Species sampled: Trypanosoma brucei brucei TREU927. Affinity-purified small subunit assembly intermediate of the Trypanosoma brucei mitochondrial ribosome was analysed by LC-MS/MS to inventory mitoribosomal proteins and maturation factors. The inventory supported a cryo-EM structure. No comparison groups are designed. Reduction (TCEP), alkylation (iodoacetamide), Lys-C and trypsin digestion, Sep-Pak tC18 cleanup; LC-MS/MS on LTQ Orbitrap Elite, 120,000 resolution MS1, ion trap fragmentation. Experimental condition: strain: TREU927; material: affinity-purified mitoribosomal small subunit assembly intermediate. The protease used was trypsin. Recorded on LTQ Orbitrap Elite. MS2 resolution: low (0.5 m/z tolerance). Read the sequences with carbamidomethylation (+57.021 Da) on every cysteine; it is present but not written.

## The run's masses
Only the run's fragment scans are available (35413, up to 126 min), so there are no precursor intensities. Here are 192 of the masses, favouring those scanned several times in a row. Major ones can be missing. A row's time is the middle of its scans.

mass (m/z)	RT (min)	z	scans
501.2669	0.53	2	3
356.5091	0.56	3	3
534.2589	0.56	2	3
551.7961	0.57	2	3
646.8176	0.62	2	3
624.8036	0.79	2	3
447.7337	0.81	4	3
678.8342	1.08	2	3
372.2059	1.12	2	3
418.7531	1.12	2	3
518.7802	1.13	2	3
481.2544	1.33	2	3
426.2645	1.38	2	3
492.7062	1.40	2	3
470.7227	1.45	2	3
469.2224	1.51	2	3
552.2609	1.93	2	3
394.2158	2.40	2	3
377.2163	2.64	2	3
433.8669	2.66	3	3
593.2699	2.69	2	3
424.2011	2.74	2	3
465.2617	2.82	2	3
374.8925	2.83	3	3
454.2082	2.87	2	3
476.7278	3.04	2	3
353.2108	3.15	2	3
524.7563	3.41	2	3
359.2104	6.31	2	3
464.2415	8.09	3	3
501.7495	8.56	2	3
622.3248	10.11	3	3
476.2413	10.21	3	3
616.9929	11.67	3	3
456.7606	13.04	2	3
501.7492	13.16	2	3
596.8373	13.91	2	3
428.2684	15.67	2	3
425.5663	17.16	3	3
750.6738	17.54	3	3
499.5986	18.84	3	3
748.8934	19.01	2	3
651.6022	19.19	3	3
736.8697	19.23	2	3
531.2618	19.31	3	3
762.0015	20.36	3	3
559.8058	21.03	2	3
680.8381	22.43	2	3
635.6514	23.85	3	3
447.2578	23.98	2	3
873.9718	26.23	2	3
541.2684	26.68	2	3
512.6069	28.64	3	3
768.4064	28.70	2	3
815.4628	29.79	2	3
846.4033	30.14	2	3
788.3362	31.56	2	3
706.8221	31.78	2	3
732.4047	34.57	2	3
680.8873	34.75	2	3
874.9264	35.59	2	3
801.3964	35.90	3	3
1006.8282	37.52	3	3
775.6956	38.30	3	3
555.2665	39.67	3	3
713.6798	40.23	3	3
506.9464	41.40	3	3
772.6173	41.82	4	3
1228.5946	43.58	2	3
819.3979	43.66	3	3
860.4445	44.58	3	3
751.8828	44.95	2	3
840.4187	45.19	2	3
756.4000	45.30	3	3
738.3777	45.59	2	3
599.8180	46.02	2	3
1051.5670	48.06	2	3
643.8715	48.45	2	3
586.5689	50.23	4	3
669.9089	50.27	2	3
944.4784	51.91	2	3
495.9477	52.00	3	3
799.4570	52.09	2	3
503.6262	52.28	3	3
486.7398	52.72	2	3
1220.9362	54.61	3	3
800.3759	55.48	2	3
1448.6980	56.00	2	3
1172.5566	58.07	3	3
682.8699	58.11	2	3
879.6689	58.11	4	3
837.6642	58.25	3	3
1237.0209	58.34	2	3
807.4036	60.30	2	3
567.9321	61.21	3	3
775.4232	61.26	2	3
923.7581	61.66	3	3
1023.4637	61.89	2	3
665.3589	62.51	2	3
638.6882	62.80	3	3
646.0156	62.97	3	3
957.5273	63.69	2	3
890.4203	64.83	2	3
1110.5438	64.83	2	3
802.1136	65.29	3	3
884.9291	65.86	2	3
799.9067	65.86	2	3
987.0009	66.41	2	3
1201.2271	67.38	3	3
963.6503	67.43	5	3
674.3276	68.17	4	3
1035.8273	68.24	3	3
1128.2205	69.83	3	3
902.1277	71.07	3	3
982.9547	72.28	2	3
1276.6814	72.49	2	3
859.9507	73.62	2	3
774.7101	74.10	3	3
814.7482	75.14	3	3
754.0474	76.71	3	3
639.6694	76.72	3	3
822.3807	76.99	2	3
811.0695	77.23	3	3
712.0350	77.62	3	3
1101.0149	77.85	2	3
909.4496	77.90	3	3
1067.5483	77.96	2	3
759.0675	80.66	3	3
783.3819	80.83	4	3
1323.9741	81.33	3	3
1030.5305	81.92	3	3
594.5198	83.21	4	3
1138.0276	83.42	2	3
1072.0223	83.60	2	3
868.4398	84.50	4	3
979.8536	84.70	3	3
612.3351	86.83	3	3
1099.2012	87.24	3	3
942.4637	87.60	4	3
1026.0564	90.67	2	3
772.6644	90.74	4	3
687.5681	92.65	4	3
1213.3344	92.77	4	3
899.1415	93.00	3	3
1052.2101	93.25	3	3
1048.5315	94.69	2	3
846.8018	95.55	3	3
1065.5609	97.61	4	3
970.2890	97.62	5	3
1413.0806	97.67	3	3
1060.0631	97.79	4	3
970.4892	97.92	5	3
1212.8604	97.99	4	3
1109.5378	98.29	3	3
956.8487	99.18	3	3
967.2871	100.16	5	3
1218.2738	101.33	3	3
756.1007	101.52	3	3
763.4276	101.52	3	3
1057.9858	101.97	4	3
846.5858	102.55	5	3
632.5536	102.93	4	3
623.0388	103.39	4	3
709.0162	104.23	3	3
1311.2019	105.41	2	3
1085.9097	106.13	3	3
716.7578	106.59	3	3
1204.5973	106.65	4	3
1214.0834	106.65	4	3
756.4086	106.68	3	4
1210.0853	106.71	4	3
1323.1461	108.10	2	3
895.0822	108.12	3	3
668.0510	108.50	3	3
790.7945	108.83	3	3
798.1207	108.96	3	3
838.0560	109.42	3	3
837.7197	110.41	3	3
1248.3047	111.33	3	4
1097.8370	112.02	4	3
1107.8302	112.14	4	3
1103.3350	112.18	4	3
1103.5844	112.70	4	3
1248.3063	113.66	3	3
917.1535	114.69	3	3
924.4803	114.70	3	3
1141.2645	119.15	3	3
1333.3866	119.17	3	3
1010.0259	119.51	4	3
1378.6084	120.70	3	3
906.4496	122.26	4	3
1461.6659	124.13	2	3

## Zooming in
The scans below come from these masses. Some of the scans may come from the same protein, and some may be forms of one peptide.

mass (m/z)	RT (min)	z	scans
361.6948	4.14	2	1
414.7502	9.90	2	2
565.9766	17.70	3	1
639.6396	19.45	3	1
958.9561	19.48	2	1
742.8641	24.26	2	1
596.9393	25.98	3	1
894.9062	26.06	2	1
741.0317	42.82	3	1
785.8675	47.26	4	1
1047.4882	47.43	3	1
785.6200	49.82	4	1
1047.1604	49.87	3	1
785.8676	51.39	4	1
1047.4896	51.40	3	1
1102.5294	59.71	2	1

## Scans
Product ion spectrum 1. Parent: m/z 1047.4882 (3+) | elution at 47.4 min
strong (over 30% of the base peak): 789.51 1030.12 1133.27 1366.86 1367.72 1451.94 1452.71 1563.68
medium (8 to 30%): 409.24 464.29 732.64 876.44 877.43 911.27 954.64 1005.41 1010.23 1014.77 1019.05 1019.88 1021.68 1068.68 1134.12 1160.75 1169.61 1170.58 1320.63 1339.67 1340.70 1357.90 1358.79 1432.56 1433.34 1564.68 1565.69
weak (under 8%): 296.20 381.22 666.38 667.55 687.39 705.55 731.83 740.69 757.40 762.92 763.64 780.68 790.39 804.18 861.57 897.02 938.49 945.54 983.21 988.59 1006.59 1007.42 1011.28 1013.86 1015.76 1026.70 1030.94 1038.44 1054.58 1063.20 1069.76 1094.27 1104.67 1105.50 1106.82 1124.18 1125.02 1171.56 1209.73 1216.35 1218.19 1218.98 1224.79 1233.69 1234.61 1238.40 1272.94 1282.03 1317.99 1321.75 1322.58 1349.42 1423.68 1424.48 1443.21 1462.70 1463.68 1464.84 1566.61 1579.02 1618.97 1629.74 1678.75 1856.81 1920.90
Ranked matches:
  THGLPTVDRNELEN[Deamidated]GWSEVEPISDGEMK 98%
Source protein: Uncharacterized protein (Tb08.5H5.480, Q57UJ2)
Peaks accounted for:
  296.20 b3+
  409.24 b4+
  464.29 y4+
  666.38 y6+
  789.51 b14++
  876.44 y8+
  877.43 y8+ M+1
  911.27 b16++
  954.64 b17++
  1005.41 y9+
  1006.59 y9+ M+1
  1010.23 b18-H2O++
  1019.05 b18++
  1068.68 b19++
  1104.67 y10+
  1105.50 y10+ M+1
  1133.27 b20++
  1160.75 y20++
  1218.19 y21++
  1233.69 y11+
  1234.61 y11+ M+1
  1320.63 y12+
  1321.75 y12+ M+1
  1366.86 y24++
  1432.56 b26++
  1451.94 y26++
  1462.70 b13+
  1463.68 b13+ M+1
  1563.68 y14+
  1564.68 y14+ M+1
  1678.75 y15+
  1920.90 y17+

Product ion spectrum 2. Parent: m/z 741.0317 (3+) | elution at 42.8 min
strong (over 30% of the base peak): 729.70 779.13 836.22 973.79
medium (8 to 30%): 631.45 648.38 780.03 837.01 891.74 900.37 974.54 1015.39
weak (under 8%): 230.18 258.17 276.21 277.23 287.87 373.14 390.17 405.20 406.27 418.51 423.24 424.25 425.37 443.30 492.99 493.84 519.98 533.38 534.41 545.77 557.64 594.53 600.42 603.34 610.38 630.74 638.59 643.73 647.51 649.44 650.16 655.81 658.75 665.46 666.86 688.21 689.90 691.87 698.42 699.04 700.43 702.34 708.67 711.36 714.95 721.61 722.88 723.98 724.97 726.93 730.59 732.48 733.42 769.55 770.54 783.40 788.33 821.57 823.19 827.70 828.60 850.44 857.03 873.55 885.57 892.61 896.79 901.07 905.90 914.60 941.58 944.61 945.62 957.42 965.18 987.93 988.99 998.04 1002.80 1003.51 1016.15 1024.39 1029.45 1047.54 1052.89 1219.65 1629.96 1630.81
Ranked matches:
  QFFQNPQAFEVVPDRNER 99%
Source protein: Uncharacterized protein (Tb08.5H5.480, Q57UJ2)
Peaks accounted for:
  258.17 b2-H2O+
  276.21 b2+
  287.87 y4++
  406.27 b3-NH3+
  423.24 b3+
  443.30 y7++
  492.99 y8++
  630.74 y10++
  648.38 b5-NH3+
  779.13 y13++
  836.22 y14++
  891.74 y15-NH3++
  900.37 y15++
  973.79 y16++
  1015.39 b17-H2O++ or b17-NH3++
  1219.65 b10-H2O+

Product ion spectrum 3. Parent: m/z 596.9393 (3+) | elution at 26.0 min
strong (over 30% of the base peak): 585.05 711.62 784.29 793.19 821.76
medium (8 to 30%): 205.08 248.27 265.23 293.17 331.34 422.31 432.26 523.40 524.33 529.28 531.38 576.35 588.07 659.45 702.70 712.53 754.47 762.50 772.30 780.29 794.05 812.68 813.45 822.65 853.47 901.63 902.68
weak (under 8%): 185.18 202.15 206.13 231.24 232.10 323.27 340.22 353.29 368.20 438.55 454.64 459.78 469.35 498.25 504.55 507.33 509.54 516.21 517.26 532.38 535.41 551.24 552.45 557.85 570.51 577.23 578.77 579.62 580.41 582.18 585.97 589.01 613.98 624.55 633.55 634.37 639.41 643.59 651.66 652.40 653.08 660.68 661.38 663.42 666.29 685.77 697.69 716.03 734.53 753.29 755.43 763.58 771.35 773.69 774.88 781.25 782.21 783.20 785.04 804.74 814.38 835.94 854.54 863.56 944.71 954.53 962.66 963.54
Ranked matches:
  FGYTQHTTVDDFETK 99%
Source protein: Uncharacterized protein (Tb08.5H5.480, Q57UJ2)
Peaks accounted for:
  205.08 b2+
  248.27 y2+
  368.20 b3+
  529.28 y13+++
  639.41 y5+
  711.62 y12++
  754.47 y6+
  755.43 y6+ M+1
  762.50 b13-H2O++
  793.19 y13++
  821.76 b14++ or y14++
  853.47 y7+
  854.54 y7+ M+1
  954.53 y8+

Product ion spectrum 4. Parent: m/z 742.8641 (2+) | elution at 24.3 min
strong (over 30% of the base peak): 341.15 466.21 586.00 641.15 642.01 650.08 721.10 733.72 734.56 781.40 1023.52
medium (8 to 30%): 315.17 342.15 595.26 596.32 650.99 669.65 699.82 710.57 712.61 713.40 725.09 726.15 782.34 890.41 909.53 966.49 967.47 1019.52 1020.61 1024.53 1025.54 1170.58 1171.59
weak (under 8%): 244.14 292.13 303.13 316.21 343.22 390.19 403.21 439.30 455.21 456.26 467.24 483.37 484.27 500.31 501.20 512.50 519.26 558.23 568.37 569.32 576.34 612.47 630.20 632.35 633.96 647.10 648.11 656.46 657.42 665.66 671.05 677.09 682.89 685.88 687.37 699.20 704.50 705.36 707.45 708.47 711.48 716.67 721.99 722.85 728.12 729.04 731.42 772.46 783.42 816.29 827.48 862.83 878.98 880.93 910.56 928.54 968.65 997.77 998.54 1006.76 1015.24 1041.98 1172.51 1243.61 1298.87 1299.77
Ranked matches:
  SVQFGGKWEYQR 99%
Source protein: Uncharacterized protein (Tb08.5H5.480, Q57UJ2)
Peaks accounted for:
  303.13 y2+
  315.17 b3+
  466.21 y3+
  467.24 y3+ M+1
  501.20 b5-H2O+
  519.26 b5+
  558.23 b6-H2O+
  576.34 b6+
  586.00 y9++
  595.26 y4+
  596.32 y4+ M+1
  650.08 y10++
  687.37 b7-NH3+
  699.82 y11++
  704.50 b7+
  733.72 precursor-H2O++
  781.40 y5+
  782.34 y5+ M+1
  890.41 b8+
  909.53 y6+
  910.56 y6+ M+1
  966.49 y7+
  967.47 y7+ M+1
  1019.52 b9+
  1020.61 b9+ M+1
  1023.52 y8+
  1024.53 y8+ M+1
  1170.58 y9+

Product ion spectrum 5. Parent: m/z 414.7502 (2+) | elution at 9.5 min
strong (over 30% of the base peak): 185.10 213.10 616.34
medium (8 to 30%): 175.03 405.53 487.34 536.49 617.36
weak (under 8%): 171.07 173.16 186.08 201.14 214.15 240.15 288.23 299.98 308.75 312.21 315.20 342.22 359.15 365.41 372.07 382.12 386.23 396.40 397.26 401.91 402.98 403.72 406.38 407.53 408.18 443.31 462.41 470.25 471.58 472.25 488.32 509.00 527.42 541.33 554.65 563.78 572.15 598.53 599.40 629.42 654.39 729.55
Ranked matches:
  VIEQALR 99%
Source protein: Uncharacterized protein (Tb08.5H5.480, Q57UJ2)
Peaks accounted for:
  175.03 y1+
  185.10 a2+
  213.10 b2+
  288.23 y2+
  308.75 y5++
  359.15 y3+
  365.41 y6++
  405.53 precursor-H2O++
  487.34 y4+
  488.32 y4+ M+1
  541.33 b5+
  599.40 y5-NH3+
  616.34 y5+
  617.36 y5+ M+1
  654.39 b6+
  729.55 y6+

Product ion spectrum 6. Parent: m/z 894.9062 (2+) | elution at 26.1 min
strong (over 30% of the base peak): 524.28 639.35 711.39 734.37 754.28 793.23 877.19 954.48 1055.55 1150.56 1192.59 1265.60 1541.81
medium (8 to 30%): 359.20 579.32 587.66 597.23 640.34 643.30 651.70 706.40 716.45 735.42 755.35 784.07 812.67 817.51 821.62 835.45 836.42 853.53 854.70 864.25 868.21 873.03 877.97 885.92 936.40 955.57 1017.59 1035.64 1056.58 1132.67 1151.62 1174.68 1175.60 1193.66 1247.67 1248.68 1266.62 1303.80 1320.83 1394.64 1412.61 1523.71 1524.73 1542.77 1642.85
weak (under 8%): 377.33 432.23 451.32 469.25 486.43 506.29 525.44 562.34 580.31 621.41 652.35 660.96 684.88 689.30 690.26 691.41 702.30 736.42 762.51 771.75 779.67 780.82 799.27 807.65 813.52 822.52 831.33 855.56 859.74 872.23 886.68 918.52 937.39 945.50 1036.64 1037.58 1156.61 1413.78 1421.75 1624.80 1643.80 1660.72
Same neutral mass as scan 3, at another charge and at about the same time. Recurring here: scan 3's y5+, y6+, y7+, y8+, y12++ and y13++.
Ranked matches:
  FGYTQHTTVDDFETK 99%
Source protein: Uncharacterized protein (Tb08.5H5.480, Q57UJ2)
Peaks accounted for:
  359.20 y3-H2O+
  377.33 y3+
  451.32 b4-H2O+
  469.25 b4+
  506.29 y4-H2O+
  524.28 y4+
  525.44 y4+ M+1
  579.32 b5-H2O+
  597.23 b5+
  621.41 y5-H2O+
  639.35 y5+
  640.34 y5+ M+1
  660.96 y11++
  706.40 a6+
  711.39 y12++
  716.45 b6-H2O+
  734.37 b6+
  735.42 b6+ M+1
  754.28 y6+
  755.35 y6+ M+1
  784.07 y13-H2O++
  793.23 y13++
  821.62 y14++
  835.45 b7+
  853.53 y7+
  854.70 y7+ M+1
  885.92 precursor-H2O++
  918.52 b8-H2O+
  936.40 b8+
  954.48 y8+
  955.57 y8+ M+1
  1017.59 b9-H2O+
  1035.64 b9+
  1036.64 b9+ M+1
  1037.58 y9-H2O+
  1055.55 y9+
  1056.58 y9+ M+1
  1150.56 b10+
  1151.62 b10+ M+1
  1174.68 y10-H2O+
  1192.59 y10+
  1193.66 y10+ M+1
  1247.67 b11-H2O+
  1248.68 b11-H2O+ M+1
  1265.60 b11+
  1266.62 b11+ M+1
  1394.64 b12-H2O+
  1412.61 b12+
  1413.78 b12+ M+1
  1421.75 y12+
  1523.71 b13-H2O+
  1524.73 b13-H2O+ M+1
  1541.81 b13+
  1542.77 b13+ M+1
  1642.85 b14+
  1643.80 b14+ M+1

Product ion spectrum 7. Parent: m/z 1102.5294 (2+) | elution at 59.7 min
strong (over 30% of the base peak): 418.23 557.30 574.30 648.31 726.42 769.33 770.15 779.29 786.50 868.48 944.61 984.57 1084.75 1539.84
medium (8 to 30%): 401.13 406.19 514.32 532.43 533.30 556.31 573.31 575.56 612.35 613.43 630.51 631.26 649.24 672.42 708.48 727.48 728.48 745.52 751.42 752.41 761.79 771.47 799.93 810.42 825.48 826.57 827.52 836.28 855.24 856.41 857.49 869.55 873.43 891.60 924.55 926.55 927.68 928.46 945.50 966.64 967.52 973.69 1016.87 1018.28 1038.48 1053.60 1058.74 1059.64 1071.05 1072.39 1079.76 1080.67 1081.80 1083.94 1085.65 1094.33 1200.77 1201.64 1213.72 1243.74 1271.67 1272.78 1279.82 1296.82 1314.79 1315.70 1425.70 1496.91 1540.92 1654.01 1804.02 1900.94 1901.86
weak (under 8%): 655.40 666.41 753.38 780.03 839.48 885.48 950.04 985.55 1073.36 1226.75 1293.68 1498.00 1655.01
Relative to scan 2, this peptide measures about 17.03 Da lighter. The peaks in common include that scan's y13++ and y16++. Shifted by that mass: that scan's b3+ to 406.19.
Ranked matches:
  [Gln->pyro-Glu]-QFFQNPQAFEVVPDRNER 99%
Source protein: Uncharacterized protein (Tb08.5H5.480, Q57UJ2)
Peaks accounted for:
  406.19 b3+
  418.23 y3+
  556.31 y4-H2O+
  557.30 y9++ or y4-NH3+
  574.30 y4+
  631.26 b5-NH3+
  648.31 b5+
  649.24 b5+ M+1
  666.41 y11++
  779.29 y13++
  786.50 y6+
  856.41 b7-NH3+
  857.49 b7-NH3+ M+1
  868.48 y7-NH3+
  869.55 y7-NH3+ M+1
  873.43 b7+
  885.48 y7+
  944.61 b8+
  945.50 b8+ M+1
  967.52 y8-NH3+
  973.69 y16++
  984.57 y8+
  985.55 y8+ M+1
  1900.94 b16+
  1901.86 b16+ M+1

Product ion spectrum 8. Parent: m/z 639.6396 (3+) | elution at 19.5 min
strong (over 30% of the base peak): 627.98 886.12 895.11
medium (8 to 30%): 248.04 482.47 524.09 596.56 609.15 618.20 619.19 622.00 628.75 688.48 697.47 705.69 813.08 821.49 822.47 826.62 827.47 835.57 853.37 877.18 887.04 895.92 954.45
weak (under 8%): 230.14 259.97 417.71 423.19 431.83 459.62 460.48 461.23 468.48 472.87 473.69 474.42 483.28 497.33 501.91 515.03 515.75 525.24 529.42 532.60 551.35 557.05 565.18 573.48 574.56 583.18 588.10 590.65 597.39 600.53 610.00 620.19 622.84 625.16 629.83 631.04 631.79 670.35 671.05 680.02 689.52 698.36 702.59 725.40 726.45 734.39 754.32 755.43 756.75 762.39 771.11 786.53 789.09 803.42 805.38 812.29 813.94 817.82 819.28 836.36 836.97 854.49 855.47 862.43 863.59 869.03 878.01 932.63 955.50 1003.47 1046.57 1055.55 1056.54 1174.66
Relative to scan 6, this peptide measures about 128.10 Da heavier. The peaks in common include scan 6's y4+, y6+, y7+, y8+, y9+ and y14++. Shifted by that mass: scan 6's b5+ to 725.40 (b6+ here).
Ranked matches:
  KFGYTQHTTVDDFETK 99%
Source protein: Uncharacterized protein (Tb08.5H5.480, Q57UJ2)
Peaks accounted for:
  230.14 y2-H2O+
  248.04 y2+
  482.47 b8++
  524.09 y4+
  525.24 y4+ M+1
  596.56 y10++
  688.48 b12-H2O++
  697.47 b12++
  725.40 b6+
  726.45 b6+ M+1
  754.32 y6+
  821.49 y14++
  835.57 b14++
  853.37 y7+
  854.49 y7+ M+1
  877.18 b15-H2O++ or b15-NH3++
  886.12 b15++
  895.11 y15++
  954.45 y8+
  955.50 y8+ M+1
  1055.55 y9+

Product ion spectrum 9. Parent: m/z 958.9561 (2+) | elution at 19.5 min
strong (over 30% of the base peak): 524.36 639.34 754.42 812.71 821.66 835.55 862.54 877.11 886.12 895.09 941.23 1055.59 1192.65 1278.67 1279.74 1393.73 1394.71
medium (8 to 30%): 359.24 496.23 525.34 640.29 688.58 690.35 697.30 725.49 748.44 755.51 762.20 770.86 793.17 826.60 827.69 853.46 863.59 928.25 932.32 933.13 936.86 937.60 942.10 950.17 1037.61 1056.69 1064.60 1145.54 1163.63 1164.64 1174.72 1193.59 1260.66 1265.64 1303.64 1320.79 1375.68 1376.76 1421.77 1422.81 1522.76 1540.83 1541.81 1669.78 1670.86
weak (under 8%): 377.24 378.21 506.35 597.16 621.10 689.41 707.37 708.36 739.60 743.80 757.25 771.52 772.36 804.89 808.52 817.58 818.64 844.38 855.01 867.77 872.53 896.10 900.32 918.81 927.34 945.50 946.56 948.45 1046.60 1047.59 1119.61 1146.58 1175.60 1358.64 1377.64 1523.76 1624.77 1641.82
The same neutral mass as scan 8, in a different charge state and at about the same time. The peaks in common include scan 8's b6+, y4+, y6+, y7+, y9+, y14++ and y15++.
Ranked matches:
  KFGYTQHTTVDDFETK 99%
Source protein: Uncharacterized protein (Tb08.5H5.480, Q57UJ2)
Peaks accounted for:
  359.24 y3-H2O+
  377.24 y3+
  496.23 b4+
  506.35 y4-H2O+
  524.36 y4+
  525.34 y4+ M+1
  639.34 y5+
  640.29 y5+ M+1
  707.37 b6-H2O+
  725.49 b6+
  754.42 y6+
  755.51 y6+ M+1
  793.17 y13++
  821.66 y14++
  835.55 b14++ or y7-H2O+
  844.38 b7-H2O+
  853.46 y7+
  862.54 b7+
  863.59 b7+ M+1
  886.12 b15++ or y15-H2O++
  895.09 y15++
  937.60 y8-NH3+
  945.50 b8-H2O+
  950.17 precursor-H2O++
  1037.61 y9-H2O+
  1046.60 b9-H2O+
  1055.59 y9+
  1056.69 y9+ M+1
  1064.60 b9+
  1163.63 b10+
  1164.64 b10+ M+1
  1192.65 y10+
  1193.59 y10+ M+1
  1260.66 b11-H2O+
  1278.67 b11+
  1279.74 b11+ M+1
  1303.64 y11-NH3+
  1320.79 y11+
  1375.68 b12-H2O+
  1376.76 b12-H2O+ M+1
  1393.73 b12+
  1394.71 b12+ M+1
  1421.77 y12+
  1422.81 y12+ M+1
  1522.76 b13-H2O+
  1540.83 b13+
  1624.77 y14-NH3+
  1669.78 b14+
  1670.86 b14+ M+1

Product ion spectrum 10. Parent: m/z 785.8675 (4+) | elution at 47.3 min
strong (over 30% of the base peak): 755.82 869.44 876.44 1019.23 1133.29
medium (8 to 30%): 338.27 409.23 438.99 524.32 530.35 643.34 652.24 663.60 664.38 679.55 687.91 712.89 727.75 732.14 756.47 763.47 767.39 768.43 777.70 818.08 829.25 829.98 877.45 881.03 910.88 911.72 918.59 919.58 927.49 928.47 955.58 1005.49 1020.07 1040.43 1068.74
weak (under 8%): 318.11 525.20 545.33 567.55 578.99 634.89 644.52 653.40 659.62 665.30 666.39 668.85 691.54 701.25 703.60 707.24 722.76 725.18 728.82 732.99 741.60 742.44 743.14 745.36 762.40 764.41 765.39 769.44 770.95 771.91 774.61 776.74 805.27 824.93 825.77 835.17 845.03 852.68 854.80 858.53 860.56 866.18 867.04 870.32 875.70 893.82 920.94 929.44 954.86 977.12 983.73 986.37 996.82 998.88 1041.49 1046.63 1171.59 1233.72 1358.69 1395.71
The same neutral mass as scan 1, in a different charge state and at about the same time. Recurring here: scan 1's b4+, b16++, b18++, b19++, b20++, y6+, y8+ and y9+.
Ranked matches:
  THGLPTVDRNELEN[Deamidated]GWSEVEPISDGEMK 75%
  THGLPTVDRN[Deamidated]ELENGWSEVEPISDGEMK 20%
The site of the modification is ambiguous.
Source protein: Uncharacterized protein (Tb08.5H5.480, Q57UJ2)
Peaks accounted for (best match):
  409.23 b4+
  438.99 y8++
  666.39 y6+
  712.89 b19+++
  732.14 b13++
  755.82 b20+++
  818.08 b15++
  876.44 y8+
  877.45 y8+ M+1
  910.88 b16++
  1005.49 y9+
  1019.23 b18++
  1068.74 b19++
  1133.29 b20++

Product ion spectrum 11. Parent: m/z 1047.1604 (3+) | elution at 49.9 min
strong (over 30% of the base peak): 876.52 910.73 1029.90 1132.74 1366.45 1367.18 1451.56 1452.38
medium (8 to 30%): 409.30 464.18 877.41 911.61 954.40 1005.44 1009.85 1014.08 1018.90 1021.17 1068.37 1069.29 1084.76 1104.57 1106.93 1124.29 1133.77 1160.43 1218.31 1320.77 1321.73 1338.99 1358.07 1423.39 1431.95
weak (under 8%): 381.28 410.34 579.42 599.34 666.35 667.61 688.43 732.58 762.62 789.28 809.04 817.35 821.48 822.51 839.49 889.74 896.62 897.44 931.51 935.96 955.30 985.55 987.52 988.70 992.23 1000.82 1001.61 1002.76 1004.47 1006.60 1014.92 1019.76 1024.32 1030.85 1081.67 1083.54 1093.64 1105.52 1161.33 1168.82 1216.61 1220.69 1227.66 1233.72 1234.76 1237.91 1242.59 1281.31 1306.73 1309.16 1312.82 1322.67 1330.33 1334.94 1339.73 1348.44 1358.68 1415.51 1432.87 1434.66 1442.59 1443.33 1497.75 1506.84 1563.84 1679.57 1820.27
Against scan 1, the neutral mass is about 0.98 Da lighter. The peaks in common include scan 1's y9+, y10+, y11+, y12+, y14+, y20++, y24++ and y26++.
Ranked matches:
  THGLPTVDRNELENGWSEVEPISDGEMK 99%
Source protein: Uncharacterized protein (Tb08.5H5.480, Q57UJ2)
Peaks accounted for:
  409.30 b4+
  410.34 b4+ M+1
  464.18 y4+
  666.35 y6+
  688.43 b7-H2O+
  821.48 b8+
  822.51 b8+ M+1
  876.52 y8+
  877.41 y8+ M+1
  910.73 b16++
  954.40 b17++
  987.52 y9-H2O+
  1005.44 y9+
  1006.60 y9+ M+1
  1018.90 b18++
  1068.37 b19++
  1104.57 y10+
  1105.52 y10+ M+1
  1132.74 b20++
  1160.43 y20++
  1216.61 y11-NH3+
  1220.69 b11+
  1233.72 y11+
  1234.76 y11+ M+1
  1237.91 b22++
  1281.31 b23++
  1320.77 y12+
  1321.73 y12+ M+1
  1338.99 b24++
  1358.07 b25-H2O++ or y24-NH3++
  1366.45 y24++
  1367.18 b25++
  1431.95 b26++
  1451.56 y26++
  1506.84 y13+
  1563.84 y14+

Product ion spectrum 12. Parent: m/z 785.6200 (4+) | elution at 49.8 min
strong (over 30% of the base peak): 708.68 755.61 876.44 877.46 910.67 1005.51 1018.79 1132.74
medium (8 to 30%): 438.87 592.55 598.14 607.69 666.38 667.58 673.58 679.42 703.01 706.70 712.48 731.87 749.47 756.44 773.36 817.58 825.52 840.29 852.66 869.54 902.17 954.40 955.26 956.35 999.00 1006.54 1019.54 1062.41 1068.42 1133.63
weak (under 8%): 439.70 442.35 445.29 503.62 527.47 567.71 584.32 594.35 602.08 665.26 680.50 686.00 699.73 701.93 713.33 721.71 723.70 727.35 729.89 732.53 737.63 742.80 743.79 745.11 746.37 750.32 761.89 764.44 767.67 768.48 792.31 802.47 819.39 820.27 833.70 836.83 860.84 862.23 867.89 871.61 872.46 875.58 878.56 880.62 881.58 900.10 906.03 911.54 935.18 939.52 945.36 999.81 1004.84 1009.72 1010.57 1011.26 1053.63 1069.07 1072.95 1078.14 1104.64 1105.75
The same neutral mass as scan 11, at another charge and at about the same time. The peaks in common include that scan's b17++, b18++, b19++, b20++, y6+, y8+, y9+ and y10+.
Ranked matches:
  THGLPTVDRNELENGWSEVEPISDGEMK 99%
Source protein: Uncharacterized protein (Tb08.5H5.480, Q57UJ2)
Peaks accounted for:
  438.87 y8++
  666.38 y6+
  667.58 b12++
  731.87 b13++
  755.61 b20+++
  817.58 b15++
  876.44 y8+
  877.46 y8+ M+1
  910.67 b16++
  954.40 b17++
  1005.51 y9+
  1006.54 y9+ M+1
  1018.79 b18++
  1068.42 b19++
  1104.64 y10+
  1105.75 y10+ M+1
  1132.74 b20++

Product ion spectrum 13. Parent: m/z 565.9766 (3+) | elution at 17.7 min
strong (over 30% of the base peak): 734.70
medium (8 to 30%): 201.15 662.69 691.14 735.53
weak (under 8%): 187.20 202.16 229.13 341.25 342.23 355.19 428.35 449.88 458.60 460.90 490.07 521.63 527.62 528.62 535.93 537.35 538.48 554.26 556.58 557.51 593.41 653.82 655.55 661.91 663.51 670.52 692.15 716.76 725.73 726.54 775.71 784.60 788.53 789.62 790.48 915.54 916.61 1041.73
Ranked matches:
  DISGPRPGNFVKPPSK 99%
Source protein: Uncharacterized protein (Tb08.5H5.480, Q57UJ2)
Peaks accounted for:
  201.15 a2+
  229.13 b2+
  490.07 y14+++
  521.63 b10++
  556.58 y5+
  557.51 y5+ M+1
  662.69 y12++
  691.14 y13++
  734.70 y14++
  775.71 b15++
  916.61 y8+

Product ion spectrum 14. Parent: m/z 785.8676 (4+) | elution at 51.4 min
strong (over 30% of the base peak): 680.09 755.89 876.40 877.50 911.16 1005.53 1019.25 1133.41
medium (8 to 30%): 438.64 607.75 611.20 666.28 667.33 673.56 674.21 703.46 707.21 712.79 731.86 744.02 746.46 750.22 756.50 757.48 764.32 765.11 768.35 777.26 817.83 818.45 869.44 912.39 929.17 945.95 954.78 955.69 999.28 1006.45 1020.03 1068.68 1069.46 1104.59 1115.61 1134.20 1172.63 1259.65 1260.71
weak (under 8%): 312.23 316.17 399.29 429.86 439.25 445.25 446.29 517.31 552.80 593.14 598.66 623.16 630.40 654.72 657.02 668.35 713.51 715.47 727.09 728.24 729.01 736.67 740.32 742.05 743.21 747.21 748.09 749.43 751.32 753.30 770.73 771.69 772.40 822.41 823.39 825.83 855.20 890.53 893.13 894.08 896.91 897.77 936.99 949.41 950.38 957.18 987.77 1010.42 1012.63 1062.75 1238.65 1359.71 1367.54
The same neutral mass as scan 1, in a different charge state, but 4 min later. Recurring here: that scan's b17++, b18++, b19++, b20++, y6+, y8+, y9+ and y10+.
Ranked matches:
  THGLPTVDRNELEN[Deamidated]GWSEVEPISDGEMK 95%
Source protein: Uncharacterized protein (Tb08.5H5.480, Q57UJ2)
Peaks accounted for:
  611.20 b11++
  666.28 y6+
  680.09 b18+++
  731.86 b13++
  755.89 b20+++
  817.83 b15++
  876.40 y8+
  877.50 y8+ M+1
  911.16 b16++
  954.78 b17++
  1005.53 y9+
  1006.45 y9+ M+1
  1019.25 b18++
  1068.68 b19++
  1104.59 y10+
  1133.41 b20++
  1172.63 b21-H2O++

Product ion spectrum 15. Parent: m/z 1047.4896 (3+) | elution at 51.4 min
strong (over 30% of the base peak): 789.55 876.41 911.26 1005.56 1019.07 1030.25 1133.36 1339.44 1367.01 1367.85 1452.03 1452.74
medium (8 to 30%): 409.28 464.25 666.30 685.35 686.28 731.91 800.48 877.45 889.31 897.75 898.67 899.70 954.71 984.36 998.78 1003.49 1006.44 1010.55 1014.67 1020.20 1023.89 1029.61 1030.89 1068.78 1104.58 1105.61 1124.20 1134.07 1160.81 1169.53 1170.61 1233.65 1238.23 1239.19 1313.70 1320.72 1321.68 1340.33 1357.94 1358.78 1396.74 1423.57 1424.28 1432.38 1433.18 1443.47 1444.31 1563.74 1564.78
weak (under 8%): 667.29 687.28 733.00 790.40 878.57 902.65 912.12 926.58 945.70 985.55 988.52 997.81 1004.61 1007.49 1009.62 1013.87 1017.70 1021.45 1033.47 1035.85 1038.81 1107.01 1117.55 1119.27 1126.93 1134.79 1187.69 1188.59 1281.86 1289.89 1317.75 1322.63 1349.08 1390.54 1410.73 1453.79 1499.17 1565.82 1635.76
The same precursor as scan 1, but 4 min later. The peaks in common include that scan's y9+, y10+, y11+, y12+, y14+, y20++, y24++ and y26++.
Ranked matches:
  THGLPTVDRNELEN[Deamidated]GWSEVEPISDGEMK 95%
Source protein: Uncharacterized protein (Tb08.5H5.480, Q57UJ2)
Peaks accounted for:
  409.28 b4+
  464.25 y4+
  666.30 y6+
  667.29 y6+ M+1
  731.91 b13++
  789.55 b14++
  876.41 y8+
  877.45 y8+ M+1
  911.26 b16++
  954.71 b17++
  988.52 y9-NH3+
  1005.56 y9+
  1006.44 y9+ M+1
  1019.07 b18++
  1068.78 b19++
  1104.58 y10+
  1105.61 y10+ M+1
  1124.20 b20-H2O++
  1133.36 b20++
  1160.81 y20++
  1233.65 y11+
  1238.23 b22++
  1281.86 b23++
  1320.72 y12+
  1321.68 y12+ M+1
  1339.44 b24++
  1367.01 y24++
  1432.38 b26++
  1452.03 y26++
  1563.74 y14+
  1564.78 y14+ M+1

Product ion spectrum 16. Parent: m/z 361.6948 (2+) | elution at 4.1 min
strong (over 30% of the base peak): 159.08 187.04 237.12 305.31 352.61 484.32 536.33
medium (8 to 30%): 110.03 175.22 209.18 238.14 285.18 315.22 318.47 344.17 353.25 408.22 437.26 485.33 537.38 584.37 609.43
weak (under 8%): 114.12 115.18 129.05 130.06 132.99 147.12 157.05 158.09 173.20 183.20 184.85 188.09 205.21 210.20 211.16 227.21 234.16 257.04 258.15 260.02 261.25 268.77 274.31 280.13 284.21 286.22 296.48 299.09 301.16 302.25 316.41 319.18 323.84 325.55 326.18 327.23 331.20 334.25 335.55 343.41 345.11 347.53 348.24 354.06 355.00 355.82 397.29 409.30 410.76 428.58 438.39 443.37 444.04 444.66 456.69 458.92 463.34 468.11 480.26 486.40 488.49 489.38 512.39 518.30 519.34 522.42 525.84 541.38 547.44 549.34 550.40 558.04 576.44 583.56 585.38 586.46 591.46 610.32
Compared with scan 4, this peptide measures about 762.34 Da lighter. The peaks in common include scan 4's b3+. Moved by the same mass, divided by the ion's charge: that scan's y6+ to 147.12 (y1+ here), y8+ to 261.25 (y3+ here), y9+ to 408.22 (y4+ here), y11++ to 318.47 (y6++ here).
Ranked matches:
  SVQFGGK 95%
Source protein: Uncharacterized protein (Tb08.5H5.480, Q57UJ2)
Peaks accounted for:
  147.12 y1+
  159.08 a2+
  187.04 b2+
  261.25 y3+
  315.22 b3+
  318.47 y6++
  352.61 precursor-H2O++
  408.22 y4+
  409.30 y4+ M+1
  536.33 y5+
  537.38 y5+ M+1

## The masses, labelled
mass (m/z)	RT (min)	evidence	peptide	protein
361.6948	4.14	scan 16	SVQFGGK	Tb08.5H5.480
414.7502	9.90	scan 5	VIEQALR	Tb08.5H5.480
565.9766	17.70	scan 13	DISGPRPGNFVKPPSK	Tb08.5H5.480
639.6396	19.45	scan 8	KFGYTQHTTVDDFETK	Tb08.5H5.480
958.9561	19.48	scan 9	KFGYTQHTTVDDFETK	Tb08.5H5.480
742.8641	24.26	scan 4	SVQFGGKWEYQR	Tb08.5H5.480
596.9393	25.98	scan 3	FGYTQHTTVDDFETK	Tb08.5H5.480
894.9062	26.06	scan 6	FGYTQHTTVDDFETK	Tb08.5H5.480
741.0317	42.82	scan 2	QFFQNPQAFEVVPDRNER	Tb08.5H5.480
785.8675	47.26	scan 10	THGLPTVDRNELEN[Deamidated]GWSEVEPISDGEMK (site uncertain)	Tb08.5H5.480
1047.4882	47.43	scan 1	THGLPTVDRNELEN[Deamidated]GWSEVEPISDGEMK	Tb08.5H5.480
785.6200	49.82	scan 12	THGLPTVDRNELENGWSEVEPISDGEMK	Tb08.5H5.480
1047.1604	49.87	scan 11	THGLPTVDRNELENGWSEVEPISDGEMK	Tb08.5H5.480
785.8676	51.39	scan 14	THGLPTVDRNELEN[Deamidated]GWSEVEPISDGEMK	Tb08.5H5.480
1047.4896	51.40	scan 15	THGLPTVDRNELEN[Deamidated]GWSEVEPISDGEMK	Tb08.5H5.480
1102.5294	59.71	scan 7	[Gln->pyro-Glu]-QFFQNPQAFEVVPDRNER	Tb08.5H5.480

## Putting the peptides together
- Scans 1, 2, 3, 4, 5, 6, 7, 8, 9, 10, 11, 12, 13, 14, 15 and 16: 8 peptides of Uncharacterized protein (Tb08.5H5.480, Q57UJ2). These scans cover residues 854-869 and 879-959 of its 1788 residues.